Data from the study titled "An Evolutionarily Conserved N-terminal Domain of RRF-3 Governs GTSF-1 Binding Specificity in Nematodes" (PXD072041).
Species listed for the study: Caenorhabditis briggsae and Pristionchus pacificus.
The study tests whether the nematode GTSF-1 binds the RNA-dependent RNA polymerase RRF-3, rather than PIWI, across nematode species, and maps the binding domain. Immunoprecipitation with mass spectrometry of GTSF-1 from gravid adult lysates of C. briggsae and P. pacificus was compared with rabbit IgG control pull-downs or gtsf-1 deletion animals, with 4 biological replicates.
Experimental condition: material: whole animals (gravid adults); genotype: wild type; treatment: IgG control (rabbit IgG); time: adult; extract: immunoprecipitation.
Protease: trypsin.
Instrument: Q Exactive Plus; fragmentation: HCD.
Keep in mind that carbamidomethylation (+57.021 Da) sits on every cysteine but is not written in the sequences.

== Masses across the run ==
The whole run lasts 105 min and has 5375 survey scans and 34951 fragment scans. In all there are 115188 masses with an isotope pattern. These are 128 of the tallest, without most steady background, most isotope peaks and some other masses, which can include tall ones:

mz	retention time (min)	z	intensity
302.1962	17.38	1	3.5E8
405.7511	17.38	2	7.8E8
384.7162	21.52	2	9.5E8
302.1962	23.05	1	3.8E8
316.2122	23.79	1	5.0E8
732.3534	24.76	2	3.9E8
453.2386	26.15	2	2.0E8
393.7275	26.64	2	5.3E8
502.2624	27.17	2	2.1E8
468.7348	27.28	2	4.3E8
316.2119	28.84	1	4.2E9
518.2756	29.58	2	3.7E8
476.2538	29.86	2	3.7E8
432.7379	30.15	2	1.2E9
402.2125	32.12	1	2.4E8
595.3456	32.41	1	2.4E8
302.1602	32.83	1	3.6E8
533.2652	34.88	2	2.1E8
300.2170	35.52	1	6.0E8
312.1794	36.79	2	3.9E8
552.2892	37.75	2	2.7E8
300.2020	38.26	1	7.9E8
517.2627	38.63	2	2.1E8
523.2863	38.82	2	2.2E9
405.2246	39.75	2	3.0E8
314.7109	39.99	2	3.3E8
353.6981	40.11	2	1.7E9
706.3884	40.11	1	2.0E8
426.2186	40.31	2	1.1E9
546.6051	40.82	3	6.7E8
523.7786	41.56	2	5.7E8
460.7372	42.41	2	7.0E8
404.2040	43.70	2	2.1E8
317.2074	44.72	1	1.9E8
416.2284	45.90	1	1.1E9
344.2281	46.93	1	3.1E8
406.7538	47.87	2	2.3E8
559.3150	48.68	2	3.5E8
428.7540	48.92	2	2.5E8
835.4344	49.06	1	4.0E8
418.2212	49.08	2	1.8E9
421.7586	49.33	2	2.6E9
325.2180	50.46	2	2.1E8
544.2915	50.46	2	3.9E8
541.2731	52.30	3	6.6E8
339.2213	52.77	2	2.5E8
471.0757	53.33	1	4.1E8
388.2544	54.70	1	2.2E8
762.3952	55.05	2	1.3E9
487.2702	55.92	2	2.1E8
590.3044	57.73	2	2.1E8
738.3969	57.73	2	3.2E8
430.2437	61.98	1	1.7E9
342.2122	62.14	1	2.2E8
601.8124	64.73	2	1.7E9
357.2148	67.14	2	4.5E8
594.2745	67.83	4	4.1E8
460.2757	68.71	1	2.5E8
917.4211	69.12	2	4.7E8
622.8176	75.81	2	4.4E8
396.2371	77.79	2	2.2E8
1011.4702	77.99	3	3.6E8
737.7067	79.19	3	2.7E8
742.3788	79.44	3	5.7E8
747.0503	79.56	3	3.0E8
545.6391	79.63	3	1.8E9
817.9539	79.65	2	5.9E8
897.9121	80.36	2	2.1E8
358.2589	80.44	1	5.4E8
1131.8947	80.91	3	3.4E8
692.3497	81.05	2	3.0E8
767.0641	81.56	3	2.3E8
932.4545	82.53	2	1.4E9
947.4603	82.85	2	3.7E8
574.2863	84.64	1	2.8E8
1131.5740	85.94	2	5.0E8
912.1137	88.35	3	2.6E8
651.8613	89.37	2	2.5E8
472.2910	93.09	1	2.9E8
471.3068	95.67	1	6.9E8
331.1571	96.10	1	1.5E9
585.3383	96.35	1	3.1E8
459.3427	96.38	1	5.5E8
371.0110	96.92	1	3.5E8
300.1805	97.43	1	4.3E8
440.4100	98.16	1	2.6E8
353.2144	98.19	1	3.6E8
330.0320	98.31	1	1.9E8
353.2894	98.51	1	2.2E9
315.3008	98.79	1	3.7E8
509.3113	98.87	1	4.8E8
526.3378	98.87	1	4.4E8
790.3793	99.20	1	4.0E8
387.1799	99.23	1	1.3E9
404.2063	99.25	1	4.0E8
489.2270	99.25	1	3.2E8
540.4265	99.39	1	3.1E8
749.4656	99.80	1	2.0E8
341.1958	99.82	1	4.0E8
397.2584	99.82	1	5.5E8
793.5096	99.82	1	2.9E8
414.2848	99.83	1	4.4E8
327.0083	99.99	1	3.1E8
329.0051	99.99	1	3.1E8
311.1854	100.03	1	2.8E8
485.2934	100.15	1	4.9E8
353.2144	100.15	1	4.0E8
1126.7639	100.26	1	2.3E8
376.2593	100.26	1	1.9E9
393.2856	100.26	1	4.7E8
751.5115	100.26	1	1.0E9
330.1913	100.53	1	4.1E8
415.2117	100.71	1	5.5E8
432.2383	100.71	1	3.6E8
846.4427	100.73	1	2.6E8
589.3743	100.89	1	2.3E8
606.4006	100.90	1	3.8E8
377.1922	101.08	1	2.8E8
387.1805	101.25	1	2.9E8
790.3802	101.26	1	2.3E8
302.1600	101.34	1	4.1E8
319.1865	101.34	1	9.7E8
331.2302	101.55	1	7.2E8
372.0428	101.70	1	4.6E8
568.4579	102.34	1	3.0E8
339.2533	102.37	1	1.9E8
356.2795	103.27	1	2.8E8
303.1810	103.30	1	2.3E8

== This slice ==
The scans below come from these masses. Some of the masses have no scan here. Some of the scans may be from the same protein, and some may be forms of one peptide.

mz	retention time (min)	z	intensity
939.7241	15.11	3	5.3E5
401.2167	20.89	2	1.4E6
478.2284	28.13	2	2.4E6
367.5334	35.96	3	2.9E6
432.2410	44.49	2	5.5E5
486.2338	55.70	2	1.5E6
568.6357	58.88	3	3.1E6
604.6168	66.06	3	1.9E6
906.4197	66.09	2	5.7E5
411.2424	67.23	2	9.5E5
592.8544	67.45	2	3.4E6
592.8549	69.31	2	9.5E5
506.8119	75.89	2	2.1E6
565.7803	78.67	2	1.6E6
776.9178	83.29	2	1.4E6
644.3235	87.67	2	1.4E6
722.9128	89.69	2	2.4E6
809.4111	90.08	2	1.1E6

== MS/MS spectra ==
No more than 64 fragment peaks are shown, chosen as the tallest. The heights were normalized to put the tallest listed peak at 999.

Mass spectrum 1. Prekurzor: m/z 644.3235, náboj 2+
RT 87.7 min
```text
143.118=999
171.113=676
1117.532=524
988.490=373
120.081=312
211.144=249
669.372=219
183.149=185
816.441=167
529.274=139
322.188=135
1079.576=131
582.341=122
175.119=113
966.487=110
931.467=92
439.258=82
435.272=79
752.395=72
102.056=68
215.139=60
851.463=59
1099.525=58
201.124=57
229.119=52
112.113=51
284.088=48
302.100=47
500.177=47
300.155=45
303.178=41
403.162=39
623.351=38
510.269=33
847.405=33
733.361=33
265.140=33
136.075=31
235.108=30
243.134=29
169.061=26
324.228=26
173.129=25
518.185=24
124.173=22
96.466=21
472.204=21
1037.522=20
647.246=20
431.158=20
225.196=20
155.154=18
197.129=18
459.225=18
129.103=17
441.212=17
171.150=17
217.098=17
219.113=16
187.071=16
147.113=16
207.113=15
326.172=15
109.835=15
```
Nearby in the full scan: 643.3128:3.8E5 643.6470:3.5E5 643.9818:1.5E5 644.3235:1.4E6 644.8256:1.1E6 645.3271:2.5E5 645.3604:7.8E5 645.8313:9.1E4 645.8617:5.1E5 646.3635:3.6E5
Ion assignments:
175.119 → y1 +R
322.188 → y2 +F
435.272 → y3 +I
582.341 → y4 +F
669.372 → y5 +S
816.441 → y6 +F
931.467 → y7 +D
988.490 → y8 +G
1117.532 → y9 +E
171.113 → b2 +AV
300.155 → b3 +E
472.204 → b5 +GD
1099.525 → y9-H2O
143.118 → a2
169.061 → int. EG-H2O
187.071 → int. EG
201.124 → int. VE-CO
207.113 → int. FS-CO
217.098 → int. FS-H2O
229.119 → int. VE
235.108 → int. FS
284.088 → int. EGD-H2O
302.100 → int. EGD
102.056 → immonium E
120.081 → immonium F
Best hit: AVEGDFSFIFR
How sure: 99%
Competing matches: none found
From: glucuronosyltransferase (WBGene00112128, A0A2A6CJ53, Pristionchus pacificus)

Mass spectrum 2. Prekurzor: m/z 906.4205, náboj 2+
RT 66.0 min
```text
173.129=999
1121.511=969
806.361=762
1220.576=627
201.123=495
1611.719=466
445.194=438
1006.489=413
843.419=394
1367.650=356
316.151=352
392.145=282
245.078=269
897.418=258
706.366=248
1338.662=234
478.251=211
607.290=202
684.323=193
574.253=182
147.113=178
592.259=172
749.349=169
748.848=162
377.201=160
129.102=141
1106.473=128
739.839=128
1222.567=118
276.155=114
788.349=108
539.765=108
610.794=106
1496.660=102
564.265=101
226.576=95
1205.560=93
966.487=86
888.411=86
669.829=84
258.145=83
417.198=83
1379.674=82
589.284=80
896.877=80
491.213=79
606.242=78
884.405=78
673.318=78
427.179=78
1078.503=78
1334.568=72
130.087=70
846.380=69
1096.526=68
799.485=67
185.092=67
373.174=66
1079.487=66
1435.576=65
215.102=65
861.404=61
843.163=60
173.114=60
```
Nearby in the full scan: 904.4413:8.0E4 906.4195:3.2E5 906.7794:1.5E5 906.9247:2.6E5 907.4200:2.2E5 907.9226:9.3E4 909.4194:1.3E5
Ion assignments:
147.113 → y1 +K
276.155 → y2 +E
377.201 → y3 +T
478.251 → y4 +T
607.290 → y5 +E
706.366 → y6 +V
843.419 → y7 +H
1006.489 → y8 +Y
1121.511 → y9 +D
1220.576 → y10 +V
610.794 → y10^2
1367.650 → y11 +F
684.323 → y11^2
748.848 → y12^2 +E
1611.719 → y13 +D
201.123 → b2 +TV
316.151 → b3 +D
445.194 → b4 +E
592.259 → b5 +F
806.361 → b7 +VD
1106.473 → b9 +YH
1205.560 → b10 +V
1334.568 → b11 +E
129.102 → y1-H2O
130.087 → y1-NH3
258.145 → y2-H2O
589.284 → y5-H2O
739.839 → y12-H2O^2
427.179 → b4-H2O
574.253 → b5-H2O
673.318 → b6-H2O
788.349 → b7-H2O
173.129 → a2
417.198 → a4
564.265 → a5
897.418 → prec-H2O^2
215.102 → int. VD
245.078 → int. DE
392.145 → int. DEF
491.213 → int. VDEF
749.349 → y12^2 isotope
Best hit: TVDEFVDYHVETTEK
How sure: 99%
Competing matches: none found
From: Acetyl-CoA carboxylase (WBGene00095227, A0A2A6CU41, Pristionchus pacificus)

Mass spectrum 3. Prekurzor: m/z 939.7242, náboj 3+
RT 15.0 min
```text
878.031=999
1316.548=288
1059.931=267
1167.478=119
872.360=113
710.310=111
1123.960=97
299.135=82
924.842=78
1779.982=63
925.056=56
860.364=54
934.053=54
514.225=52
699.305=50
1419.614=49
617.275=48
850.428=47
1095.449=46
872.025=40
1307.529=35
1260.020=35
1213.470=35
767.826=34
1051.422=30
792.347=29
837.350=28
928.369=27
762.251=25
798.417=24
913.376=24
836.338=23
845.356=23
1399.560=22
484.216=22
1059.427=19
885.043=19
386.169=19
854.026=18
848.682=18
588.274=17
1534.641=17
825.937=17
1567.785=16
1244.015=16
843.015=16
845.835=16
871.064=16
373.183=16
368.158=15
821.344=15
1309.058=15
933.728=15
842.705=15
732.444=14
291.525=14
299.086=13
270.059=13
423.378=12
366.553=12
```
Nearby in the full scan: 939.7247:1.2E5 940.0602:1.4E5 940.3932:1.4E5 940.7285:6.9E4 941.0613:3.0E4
Ion assignments: nothing assigned
Best hit: no peptide assigned

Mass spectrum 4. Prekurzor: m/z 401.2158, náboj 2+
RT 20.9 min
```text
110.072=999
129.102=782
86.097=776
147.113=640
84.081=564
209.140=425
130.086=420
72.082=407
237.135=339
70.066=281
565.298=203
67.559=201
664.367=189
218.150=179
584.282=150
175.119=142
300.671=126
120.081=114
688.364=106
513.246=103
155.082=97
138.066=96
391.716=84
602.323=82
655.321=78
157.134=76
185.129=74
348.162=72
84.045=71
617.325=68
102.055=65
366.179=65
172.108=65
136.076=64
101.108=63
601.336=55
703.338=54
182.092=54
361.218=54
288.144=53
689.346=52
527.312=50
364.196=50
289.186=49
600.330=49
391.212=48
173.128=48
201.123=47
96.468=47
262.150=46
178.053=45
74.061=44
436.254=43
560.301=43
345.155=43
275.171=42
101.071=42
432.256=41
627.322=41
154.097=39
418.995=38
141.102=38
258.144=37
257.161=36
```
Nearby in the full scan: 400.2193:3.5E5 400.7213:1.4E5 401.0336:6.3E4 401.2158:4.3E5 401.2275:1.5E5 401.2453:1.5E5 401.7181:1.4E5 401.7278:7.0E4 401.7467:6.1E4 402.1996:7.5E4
Ion assignments:
147.113 → y1 +K
218.150 → y2 +A
289.186 → y3 +A
436.254 → y4 +F
565.298 → y5 +E
664.367 → y6 +V
237.135 → b2 +HV
366.179 → b3 +E
513.246 → b4 +F
584.282 → b5 +A
655.321 → b6 +A
129.102 → y1-H2O
130.086 → y1-NH3
201.123 → y2-NH3
209.140 → a2
627.322 → a6
72.082 → immonium V
84.045 → immonium E-H2O
84.081 → immonium K-NH3
101.108 → immonium K
102.055 → immonium E
110.072 → immonium H
120.081 → immonium F
Best hit: HVEFAAK
How sure: 99%
Competing matches: none found
From: glucuronosyltransferase (WBGene00112128, A0A2A6CJ53, Pristionchus pacificus)

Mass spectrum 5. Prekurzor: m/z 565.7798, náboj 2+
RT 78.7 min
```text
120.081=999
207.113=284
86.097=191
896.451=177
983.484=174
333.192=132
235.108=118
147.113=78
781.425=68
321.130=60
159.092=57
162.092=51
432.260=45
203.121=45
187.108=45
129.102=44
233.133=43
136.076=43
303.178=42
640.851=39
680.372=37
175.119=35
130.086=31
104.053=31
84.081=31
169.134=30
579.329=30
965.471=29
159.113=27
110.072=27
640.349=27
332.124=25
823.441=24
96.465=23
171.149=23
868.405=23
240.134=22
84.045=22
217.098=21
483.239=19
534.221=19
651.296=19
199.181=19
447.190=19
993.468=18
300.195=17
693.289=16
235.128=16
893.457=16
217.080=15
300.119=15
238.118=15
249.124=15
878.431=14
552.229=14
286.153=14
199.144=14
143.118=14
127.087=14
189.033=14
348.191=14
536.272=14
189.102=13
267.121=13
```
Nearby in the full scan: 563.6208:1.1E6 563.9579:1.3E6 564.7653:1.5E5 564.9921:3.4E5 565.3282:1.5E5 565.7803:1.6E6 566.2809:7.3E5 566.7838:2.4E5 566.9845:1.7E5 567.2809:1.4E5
Ion assignments:
147.113 → y1 +K
333.192 → y2 +W
432.260 → y3 +V
579.329 → y4 +F
680.372 → y5 +T
781.425 → y6 +T
896.451 → y7 +D
983.484 → y8 +S
235.108 → b2 +FS
552.229 → b5 +DTT
129.102 → y1-H2O
130.086 → y1-NH3
965.471 → y8-H2O
483.239 → y8-H2O^2
217.098 → b2-H2O
332.124 → b3-H2O
534.221 → b5-H2O
207.113 → a2
217.080 → int. DT
249.124 → int. TF
286.153 → int. VW
348.191 → int. TFV
84.081 → immonium K-NH3
120.081 → immonium F
159.092 → immonium W
Best hit: FSDTTFVWK
How sure: 99%
Competing matches: none found
From: glucuronosyltransferase (WBGene00112128, A0A2A6CJ53, Pristionchus pacificus)

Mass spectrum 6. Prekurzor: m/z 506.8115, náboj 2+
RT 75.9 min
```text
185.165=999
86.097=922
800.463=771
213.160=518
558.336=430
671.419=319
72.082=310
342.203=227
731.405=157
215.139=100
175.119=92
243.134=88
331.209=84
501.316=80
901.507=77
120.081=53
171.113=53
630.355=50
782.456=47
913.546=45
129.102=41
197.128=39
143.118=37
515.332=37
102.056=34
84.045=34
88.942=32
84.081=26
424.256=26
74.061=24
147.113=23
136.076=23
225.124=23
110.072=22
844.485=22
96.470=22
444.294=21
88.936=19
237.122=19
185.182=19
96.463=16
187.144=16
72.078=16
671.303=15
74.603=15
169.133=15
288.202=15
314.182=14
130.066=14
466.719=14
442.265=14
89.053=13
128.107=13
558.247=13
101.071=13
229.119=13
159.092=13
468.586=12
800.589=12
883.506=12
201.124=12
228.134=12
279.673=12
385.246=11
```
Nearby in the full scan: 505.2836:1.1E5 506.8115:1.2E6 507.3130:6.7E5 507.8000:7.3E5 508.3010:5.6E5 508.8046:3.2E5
Ion assignments:
175.119 → y1 +R
331.209 → y3 +GV
444.294 → y4 +I
501.316 → y5 +G
558.336 → y6 +G
279.673 → y6^2
671.419 → y7 +I
800.463 → y8 +E
913.546 → y9 +I
213.160 → b2 +VI
342.203 → b3 +E
314.182 → y3-NH3
782.456 → y8-H2O
185.165 → a2
215.139 → int. IE-CO
225.124 → int. IE-H2O
228.134 → int. IGG
243.134 → int. IE
72.082 → immonium V
84.045 → immonium E-H2O
86.097 → immonium L/I
102.056 → immonium E
Best hit: VIEIGGIGVR
How sure: 99%
Competing matches: none found
From: glucuronosyltransferase (WBGene00112128, A0A2A6CJ53, Pristionchus pacificus)
Further peaks fit a co-eluting peptide: LGITDNLIR (2+), giving b2 171.113, y2 288.202, b4 385.246, y4 515.332, y5 630.355, y6 731.405, y7 844.485, y8 901.507

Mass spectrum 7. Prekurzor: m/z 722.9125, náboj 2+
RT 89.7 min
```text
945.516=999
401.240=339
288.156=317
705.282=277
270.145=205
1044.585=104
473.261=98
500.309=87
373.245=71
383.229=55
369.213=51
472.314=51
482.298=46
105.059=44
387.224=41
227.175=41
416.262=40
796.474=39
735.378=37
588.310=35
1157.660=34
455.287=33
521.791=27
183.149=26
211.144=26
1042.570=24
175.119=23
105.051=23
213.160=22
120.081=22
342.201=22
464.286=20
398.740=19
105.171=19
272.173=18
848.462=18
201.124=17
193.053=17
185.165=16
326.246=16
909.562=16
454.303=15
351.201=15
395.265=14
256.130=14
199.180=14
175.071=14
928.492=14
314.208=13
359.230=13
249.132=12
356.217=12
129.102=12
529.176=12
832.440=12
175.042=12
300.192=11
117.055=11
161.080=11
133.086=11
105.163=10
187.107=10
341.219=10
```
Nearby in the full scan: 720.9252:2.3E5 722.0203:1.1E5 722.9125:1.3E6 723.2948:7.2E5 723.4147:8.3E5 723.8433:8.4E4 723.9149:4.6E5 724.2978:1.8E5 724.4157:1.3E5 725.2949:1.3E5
Ion assignments:
175.119 → y1 +R
416.262 → y3 +QL
588.310 → y5 +GD
735.378 → y6 +F
848.462 → y7 +L
945.516 → y8 +P
473.261 → y8^2
1044.585 → y9 +V
1157.660 → y10 +L
175.071 → b2 +SS
288.156 → b3 +L
401.240 → b4 +L
500.309 → b5 +V
928.492 → y8-NH3
270.145 → b3-H2O
383.229 → b4-H2O
482.298 → b5-H2O
373.245 → a4
472.314 → a5
183.149 → int. PL-CO
185.165 → int. LV-CO
199.180 → int. LL-CO
201.124 → int. SL
211.144 → int. PL
213.160 → int. LV
227.175 → int. LL
314.208 → int. SLL
326.246 → int. LLV
120.081 → immonium F
Best hit: SSLLVPLFGDQLR
How sure: 99%
Competing matches: none found
From: glucuronosyltransferase (WBGene00112128, A0A2A6CJ53, Pristionchus pacificus)

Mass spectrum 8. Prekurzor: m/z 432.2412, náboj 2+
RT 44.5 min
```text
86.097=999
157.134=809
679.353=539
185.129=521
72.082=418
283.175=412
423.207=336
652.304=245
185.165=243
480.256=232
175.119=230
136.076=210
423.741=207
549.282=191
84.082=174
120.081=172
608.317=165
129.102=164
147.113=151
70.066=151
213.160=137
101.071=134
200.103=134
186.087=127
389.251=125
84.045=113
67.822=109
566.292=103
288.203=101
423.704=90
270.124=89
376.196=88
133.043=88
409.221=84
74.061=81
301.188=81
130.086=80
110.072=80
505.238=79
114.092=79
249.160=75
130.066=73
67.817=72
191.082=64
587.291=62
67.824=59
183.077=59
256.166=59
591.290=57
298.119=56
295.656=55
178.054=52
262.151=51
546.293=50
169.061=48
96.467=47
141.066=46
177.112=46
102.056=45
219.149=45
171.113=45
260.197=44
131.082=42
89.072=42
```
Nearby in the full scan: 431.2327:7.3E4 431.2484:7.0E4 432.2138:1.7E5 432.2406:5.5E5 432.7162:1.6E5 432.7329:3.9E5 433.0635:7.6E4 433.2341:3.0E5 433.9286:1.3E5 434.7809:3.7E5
Ion assignments:
175.119 → y1 +R
262.151 → y2 +S
409.221 → y3 +F
480.256 → y4 +A
608.317 → y5 +Q
679.353 → y6 +A
185.129 → b2 +AL
256.166 → b3 +A
591.290 → y5-NH3
295.656 → y5-H2O^2
157.134 → a2
200.103 → int. AQ
84.045 → immonium Q-NH3
86.097 → immonium L/I
101.071 → immonium Q
120.081 → immonium F
Best hit: ALAQAFSR
How sure: 99%
Competing matches: none found
From: a variant or close relative of glucuronosyltransferase (WBGene00112128, A0A2A6CJ53, Pristionchus pacificus)

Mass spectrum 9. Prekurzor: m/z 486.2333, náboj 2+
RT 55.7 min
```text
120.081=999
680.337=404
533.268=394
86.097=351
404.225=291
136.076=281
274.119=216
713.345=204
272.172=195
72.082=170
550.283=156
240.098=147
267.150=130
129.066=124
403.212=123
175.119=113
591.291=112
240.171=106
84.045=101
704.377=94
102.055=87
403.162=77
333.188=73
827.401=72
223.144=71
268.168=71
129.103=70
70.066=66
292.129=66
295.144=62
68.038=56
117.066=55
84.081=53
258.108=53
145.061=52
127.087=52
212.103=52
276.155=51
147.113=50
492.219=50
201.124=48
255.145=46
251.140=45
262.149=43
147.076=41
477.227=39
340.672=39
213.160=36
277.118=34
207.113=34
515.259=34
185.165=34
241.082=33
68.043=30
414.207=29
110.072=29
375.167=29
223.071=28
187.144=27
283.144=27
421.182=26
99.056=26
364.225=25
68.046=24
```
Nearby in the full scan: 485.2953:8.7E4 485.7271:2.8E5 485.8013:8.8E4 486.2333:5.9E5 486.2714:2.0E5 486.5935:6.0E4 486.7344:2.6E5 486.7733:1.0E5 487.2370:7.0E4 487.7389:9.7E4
Ion assignments:
175.119 → y1 +R
262.149 → y2 +S
333.188 → y3 +A
404.225 → y4 +A
533.268 → y5 +E
680.337 → y6 +F
340.672 → y6^2
827.401 → y7 +F
414.207 → y7^2
145.061 → b2 +GS
292.129 → b3 +F
515.259 → y5-H2O
274.119 → b3-H2O
421.182 → b4-H2O
117.066 → a2
477.227 → prec-H2O^2
267.150 → int. FF-CO
277.118 → int. FE
295.144 → int. FF
84.045 → immonium E-H2O
102.055 → immonium E
120.081 → immonium F
Best hit: GSFFEAASR
How sure: 99%
Competing matches: none found
From: glucuronosyltransferase (WBGene00112128, A0A2A6CJ53, Pristionchus pacificus)

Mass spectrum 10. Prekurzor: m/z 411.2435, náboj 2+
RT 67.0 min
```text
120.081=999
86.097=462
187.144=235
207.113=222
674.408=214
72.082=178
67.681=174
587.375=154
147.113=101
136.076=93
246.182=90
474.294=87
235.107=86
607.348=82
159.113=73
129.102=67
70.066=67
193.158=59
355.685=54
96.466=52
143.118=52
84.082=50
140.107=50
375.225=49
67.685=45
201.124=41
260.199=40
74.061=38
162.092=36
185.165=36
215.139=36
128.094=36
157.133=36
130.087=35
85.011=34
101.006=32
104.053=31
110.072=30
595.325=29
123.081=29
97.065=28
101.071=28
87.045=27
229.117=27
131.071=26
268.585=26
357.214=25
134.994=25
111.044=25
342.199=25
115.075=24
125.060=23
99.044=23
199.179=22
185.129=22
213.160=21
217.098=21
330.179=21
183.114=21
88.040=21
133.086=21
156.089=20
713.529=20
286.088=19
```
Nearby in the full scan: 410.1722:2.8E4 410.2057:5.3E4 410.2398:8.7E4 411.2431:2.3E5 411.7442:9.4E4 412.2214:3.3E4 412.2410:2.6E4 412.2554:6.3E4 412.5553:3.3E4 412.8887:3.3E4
Ion assignments:
147.113 → y1 +K
246.182 → y2 +V
375.225 → y3 +E
474.294 → y4 +V
587.375 → y5 +L
674.408 → y6 +S
235.107 → b2 +FS
129.102 → y1-H2O
130.087 → y1-NH3
357.214 → y3-H2O
217.098 → b2-H2O
330.179 → b3-H2O
207.113 → a2
183.114 → int. SL-H2O
185.165 → int. LV-CO
201.124 → int. SL
213.160 → int. LV
229.117 → int. VE
72.082 → immonium V
84.082 → immonium K-NH3
86.097 → immonium L/I
120.081 → immonium F
Best hit: FSLVEVK
How sure: 98%
Competing matches: none found
From: F-box domain-containing protein (WBGene00107341, A0A2A6C9T5, Pristionchus pacificus)

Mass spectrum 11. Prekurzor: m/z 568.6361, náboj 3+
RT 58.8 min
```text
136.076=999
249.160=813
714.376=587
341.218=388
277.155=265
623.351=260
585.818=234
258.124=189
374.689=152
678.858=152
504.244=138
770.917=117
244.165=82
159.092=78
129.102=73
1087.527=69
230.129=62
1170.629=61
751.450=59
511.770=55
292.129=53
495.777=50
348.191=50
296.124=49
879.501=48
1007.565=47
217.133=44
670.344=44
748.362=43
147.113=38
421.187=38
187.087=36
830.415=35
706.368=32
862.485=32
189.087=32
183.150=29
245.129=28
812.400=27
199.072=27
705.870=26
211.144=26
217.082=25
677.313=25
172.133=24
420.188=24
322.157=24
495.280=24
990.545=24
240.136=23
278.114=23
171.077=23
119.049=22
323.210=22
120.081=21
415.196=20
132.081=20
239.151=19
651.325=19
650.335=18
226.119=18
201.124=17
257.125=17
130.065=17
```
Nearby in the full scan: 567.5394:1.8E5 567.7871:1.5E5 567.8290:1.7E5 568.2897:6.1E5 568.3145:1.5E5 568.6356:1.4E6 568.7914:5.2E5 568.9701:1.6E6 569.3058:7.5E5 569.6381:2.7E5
Ion assignments: nothing assigned
Best hit: no reliable match

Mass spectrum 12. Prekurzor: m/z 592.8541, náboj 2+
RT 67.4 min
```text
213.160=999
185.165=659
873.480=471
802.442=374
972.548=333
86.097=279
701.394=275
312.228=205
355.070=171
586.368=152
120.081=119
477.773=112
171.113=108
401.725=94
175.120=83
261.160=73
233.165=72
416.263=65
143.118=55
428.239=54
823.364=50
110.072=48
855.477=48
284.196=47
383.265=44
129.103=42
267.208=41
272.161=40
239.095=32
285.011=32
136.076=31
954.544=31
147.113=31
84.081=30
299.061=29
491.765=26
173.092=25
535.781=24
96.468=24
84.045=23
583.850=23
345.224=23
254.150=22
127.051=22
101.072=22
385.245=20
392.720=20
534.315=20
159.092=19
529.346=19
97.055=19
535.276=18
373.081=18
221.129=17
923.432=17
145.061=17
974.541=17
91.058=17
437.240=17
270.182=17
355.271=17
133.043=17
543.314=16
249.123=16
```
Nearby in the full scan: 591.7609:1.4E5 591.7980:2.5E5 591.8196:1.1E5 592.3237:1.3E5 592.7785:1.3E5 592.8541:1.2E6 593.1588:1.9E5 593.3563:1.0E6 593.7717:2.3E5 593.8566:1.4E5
Ion assignments:
175.120 → y1 +R
345.224 → y3 +AV
416.263 → y4 +A
529.346 → y5 +I
586.368 → y6 +G
701.394 → y7 +N[Deamidated]
802.442 → y8 +T
401.725 → y8^2
873.480 → y9 +A
437.240 → y9^2
972.548 → y10 +V
543.314 → y11^2 +L
213.160 → b2 +VL
312.228 → b3 +V
383.265 → b4 +A
392.720 → y8-H2O^2
855.477 → y9-H2O
428.239 → y9-H2O^2
954.544 → y10-H2O
477.773 → y10-H2O^2
534.315 → y11-H2O^2
185.165 → a2
355.271 → a4
583.850 → prec-H2O^2
143.118 → int. VA-CO
171.113 → int. VA
173.092 → int. AT
254.150 → int. VAT-H2O
272.161 → int. VAT
284.196 → int. LVA
385.245 → int. LVAT
86.097 → immonium L/I
Best hit: VLVATN[Deamidated]GIAAVR
How sure: 99%
Competing matches: none found
From: Acetyl-CoA carboxylase (WBGene00095227, A0A2A6CU41, Pristionchus pacificus)

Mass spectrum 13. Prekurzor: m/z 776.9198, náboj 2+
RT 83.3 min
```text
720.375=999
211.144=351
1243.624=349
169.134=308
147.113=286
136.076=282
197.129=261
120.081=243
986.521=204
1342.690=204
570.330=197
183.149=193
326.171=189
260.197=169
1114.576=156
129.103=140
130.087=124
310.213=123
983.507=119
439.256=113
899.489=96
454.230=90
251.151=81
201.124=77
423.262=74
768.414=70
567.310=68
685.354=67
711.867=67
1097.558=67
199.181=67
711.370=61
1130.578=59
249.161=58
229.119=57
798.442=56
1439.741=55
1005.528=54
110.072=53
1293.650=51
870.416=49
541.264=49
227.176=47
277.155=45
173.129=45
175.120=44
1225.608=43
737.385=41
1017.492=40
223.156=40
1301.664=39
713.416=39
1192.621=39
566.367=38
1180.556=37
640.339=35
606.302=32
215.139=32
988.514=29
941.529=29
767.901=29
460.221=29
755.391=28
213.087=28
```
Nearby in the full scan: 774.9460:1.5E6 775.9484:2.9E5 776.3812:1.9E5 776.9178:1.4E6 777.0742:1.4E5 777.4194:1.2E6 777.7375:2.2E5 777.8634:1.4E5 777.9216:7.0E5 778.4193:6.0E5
Ion assignments:
147.113 → y1 +K
260.197 → y2 +I
423.262 → y3 +Y
570.330 → y4 +F
685.354 → y5 +D
798.442 → y6 +L
899.489 → y7 +T
986.521 → y8 +S
1114.576 → y9 +Q
1243.624 → y10 +E
1342.690 → y11 +V
1439.741 → y12 +P
720.375 → y12^2
211.144 → b2 +IP
310.213 → b3 +V
439.256 → b4 +E
567.310 → b5 +Q
755.391 → b7 +ST
983.507 → b9 +LD
1130.578 → b10 +F
129.103 → y1-H2O
130.087 → y1-NH3
1097.558 → y9-NH3
1225.608 → y10-H2O
711.370 → y12-H2O^2
711.867 → y12-NH3^2
737.385 → b7-H2O
183.149 → a2
169.134 → int. PV-CO
197.129 → int. PV
201.124 → int. VE-CO
215.139 → int. TL
229.119 → int. VE
249.161 → int. YI-CO
277.155 → int. YI
326.171 → int. PVE
454.230 → int. PVEQ
541.264 → int. PVEQS
120.081 → immonium F
136.076 → immonium Y
Best hit: IPVEQSTLDFYIK
How sure: 99%
Competing matches: none found
From: glucuronosyltransferase (WBGene00112128, A0A2A6CJ53, Pristionchus pacificus)

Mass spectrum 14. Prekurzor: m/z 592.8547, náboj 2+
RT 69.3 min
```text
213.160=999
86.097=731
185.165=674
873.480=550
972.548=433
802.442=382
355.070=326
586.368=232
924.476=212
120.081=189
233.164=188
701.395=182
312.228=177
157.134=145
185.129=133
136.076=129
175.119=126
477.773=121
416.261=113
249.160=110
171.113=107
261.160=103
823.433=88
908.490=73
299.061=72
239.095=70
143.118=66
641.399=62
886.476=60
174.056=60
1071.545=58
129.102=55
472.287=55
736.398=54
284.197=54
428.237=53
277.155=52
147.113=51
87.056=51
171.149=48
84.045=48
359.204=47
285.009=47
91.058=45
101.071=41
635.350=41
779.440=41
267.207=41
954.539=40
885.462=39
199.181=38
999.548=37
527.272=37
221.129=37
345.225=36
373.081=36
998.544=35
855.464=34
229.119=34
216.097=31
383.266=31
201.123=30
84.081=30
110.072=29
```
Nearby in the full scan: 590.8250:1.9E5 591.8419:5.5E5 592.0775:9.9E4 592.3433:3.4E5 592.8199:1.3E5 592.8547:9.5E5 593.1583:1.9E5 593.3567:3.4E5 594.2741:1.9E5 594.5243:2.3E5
The same precursor as scan 12, but 2 min later. Shared peaks include that scan's y1, y3, y4, y6, y7, y8, y9 and y10.
Ion assignments:
175.119 → y1 +R
345.225 → y3 +AV
416.261 → y4 +A
586.368 → y6 +GI
701.395 → y7 +N[Deamidated]
802.442 → y8 +T
873.480 → y9 +A
972.548 → y10 +V
213.160 → b2 +VL
312.228 → b3 +V
383.266 → b4 +A
855.464 → y9-H2O
428.237 → y9-H2O^2
954.539 → y10-H2O
477.773 → y10-H2O^2
185.165 → a2
143.118 → int. VA-CO
157.134 → int. IA-CO
171.113 → int. VA
185.129 → int. IA
284.197 → int. LVA
86.097 → immonium L/I
Best hit: VLVATN[Deamidated]GIAAVR
How sure: 99%
Competing matches: none found
From: Acetyl-CoA carboxylase (WBGene00095227, A0A2A6CU41, Pristionchus pacificus)

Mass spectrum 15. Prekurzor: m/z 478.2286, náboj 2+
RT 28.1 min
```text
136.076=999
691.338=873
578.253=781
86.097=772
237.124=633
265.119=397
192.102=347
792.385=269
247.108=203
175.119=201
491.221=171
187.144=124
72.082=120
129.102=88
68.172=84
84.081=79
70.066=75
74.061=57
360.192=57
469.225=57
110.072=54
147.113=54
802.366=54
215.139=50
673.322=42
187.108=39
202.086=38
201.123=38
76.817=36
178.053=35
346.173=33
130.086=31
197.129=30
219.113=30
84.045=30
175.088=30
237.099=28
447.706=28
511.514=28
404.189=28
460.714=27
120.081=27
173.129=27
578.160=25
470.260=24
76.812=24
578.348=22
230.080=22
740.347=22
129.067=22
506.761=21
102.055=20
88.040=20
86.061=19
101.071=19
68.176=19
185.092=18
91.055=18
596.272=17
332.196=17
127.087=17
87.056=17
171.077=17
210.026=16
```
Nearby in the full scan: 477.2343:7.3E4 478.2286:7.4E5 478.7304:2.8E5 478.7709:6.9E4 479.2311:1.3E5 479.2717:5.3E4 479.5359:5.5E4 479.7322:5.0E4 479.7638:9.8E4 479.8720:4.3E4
Ion assignments:
175.119 → y1 +R
404.189 → y3 +ND
491.221 → y4 +S
578.253 → y5 +S
691.338 → y6 +I
346.173 → y6^2
792.385 → y7 +T
265.119 → b2 +YT
673.322 → y6-H2O
247.108 → b2-H2O
360.192 → b3-H2O
237.124 → a2
469.225 → prec-H2O^2
173.129 → int. IS-CO
187.144 → int. TI-CO
197.129 → int. TI-H2O
201.123 → int. IS
215.139 → int. TI
74.061 → immonium T
86.097 → immonium L/I
87.056 → immonium N
88.040 → immonium D
136.076 → immonium Y
Best hit: YTISSNDR
How sure: 95%
Competing matches: none found
From: Acetyl-CoA carboxylase (WBGene00095227, A0A2A6CU41, Pristionchus pacificus)

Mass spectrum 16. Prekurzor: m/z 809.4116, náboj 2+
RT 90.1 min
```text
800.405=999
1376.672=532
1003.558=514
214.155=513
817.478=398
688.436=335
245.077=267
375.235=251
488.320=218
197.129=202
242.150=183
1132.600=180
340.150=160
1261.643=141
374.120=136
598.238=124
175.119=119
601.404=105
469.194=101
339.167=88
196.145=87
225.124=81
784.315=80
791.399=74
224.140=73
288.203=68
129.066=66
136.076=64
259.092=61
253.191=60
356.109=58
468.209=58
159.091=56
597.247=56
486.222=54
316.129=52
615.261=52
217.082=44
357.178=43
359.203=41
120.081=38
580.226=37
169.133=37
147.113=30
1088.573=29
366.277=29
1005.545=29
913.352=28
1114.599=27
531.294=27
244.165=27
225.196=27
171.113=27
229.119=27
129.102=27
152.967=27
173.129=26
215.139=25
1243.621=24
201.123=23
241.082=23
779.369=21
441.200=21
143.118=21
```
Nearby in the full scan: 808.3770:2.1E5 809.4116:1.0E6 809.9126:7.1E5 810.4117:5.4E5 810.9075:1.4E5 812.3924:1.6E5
Ion assignments:
175.119 → y1 +R
288.203 → y2 +L
375.235 → y3 +S
488.320 → y4 +L
601.404 → y5 +I
688.436 → y6 +S
817.478 → y7 +E
1003.558 → y8 +W
1132.600 → y9 +E
1261.643 → y10 +E
1376.672 → y11 +D
242.150 → b2 +QI
357.178 → b3 +D
486.222 → b4 +E
615.261 → b5 +E
1114.599 → y9-H2O
224.140 → b2-H2O
225.124 → b2-NH3
339.167 → b3-H2O
340.150 → b3-NH3
468.209 → b4-H2O
469.194 → b4-NH3
597.247 → b5-H2O
598.238 → b5-NH3
784.315 → b6-NH3
913.352 → b7-NH3
214.155 → a2
800.405 → prec-H2O^2
173.129 → int. SI-CO
201.123 → int. SI
217.082 → int. ES
229.119 → int. ID
241.082 → int. EE-H2O
245.077 → int. DE
259.092 → int. EE
316.129 → int. EW
356.109 → int. DEE-H2O
374.120 → int. DEE
159.091 → immonium W
Best hit: QIDEEWESILSLR
How sure: 99%
Competing matches: none found
From: glucuronosyltransferase (WBGene00112128, A0A2A6CJ53, Pristionchus pacificus)

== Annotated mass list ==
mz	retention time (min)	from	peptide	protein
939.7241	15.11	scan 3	not assigned	-
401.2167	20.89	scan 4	HVEFAAK	glucuronosyltransferase (A0A2A6CJ53)
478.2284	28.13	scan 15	YTISSNDR	Acetyl-CoA carboxylase (A0A2A6CU41)
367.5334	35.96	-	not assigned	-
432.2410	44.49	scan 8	ALAQAFSR	a variant or close relative of glucuronosyltransferase (A0A2A6CJ53)
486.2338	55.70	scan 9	GSFFEAASR	glucuronosyltransferase (A0A2A6CJ53)
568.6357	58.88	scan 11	not assigned	-
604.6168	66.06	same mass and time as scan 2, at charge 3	TVDEFVDYHVETTEK	Acetyl-CoA carboxylase (A0A2A6CU41)
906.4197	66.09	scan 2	TVDEFVDYHVETTEK	Acetyl-CoA carboxylase (A0A2A6CU41)
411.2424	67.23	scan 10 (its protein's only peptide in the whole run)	FSLVEVK	F-box domain-containing protein (A0A2A6C9T5) (rests on one peptide)
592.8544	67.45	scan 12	VLVATN[Deamidated]GIAAVR	Acetyl-CoA carboxylase (A0A2A6CU41)
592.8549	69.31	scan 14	VLVATN[Deamidated]GIAAVR	Acetyl-CoA carboxylase (A0A2A6CU41)
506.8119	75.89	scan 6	VIEIGGIGVR	glucuronosyltransferase (A0A2A6CJ53)
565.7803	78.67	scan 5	FSDTTFVWK	glucuronosyltransferase (A0A2A6CJ53)
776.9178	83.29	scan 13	IPVEQSTLDFYIK	glucuronosyltransferase (A0A2A6CJ53)
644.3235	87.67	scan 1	AVEGDFSFIFR	glucuronosyltransferase (A0A2A6CJ53)
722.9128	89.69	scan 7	SSLLVPLFGDQLR	glucuronosyltransferase (A0A2A6CJ53)
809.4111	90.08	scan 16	QIDEEWESILSLR	glucuronosyltransferase (A0A2A6CJ53)

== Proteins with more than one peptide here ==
- Scans 1, 4, 5, 6, 7, 8, 9, 13 and 16: 9 peptides of glucuronosyltransferase (WBGene00112128, A0A2A6CJ53, Pristionchus pacificus) or of its close relatives.
- Scans 2, 12, 14 and 15: 3 peptides of Acetyl-CoA carboxylase (WBGene00095227, A0A2A6CU41, Pristionchus pacificus). These scans cover residues 72-79, 90-104 and 111-122 of its 2202 residues.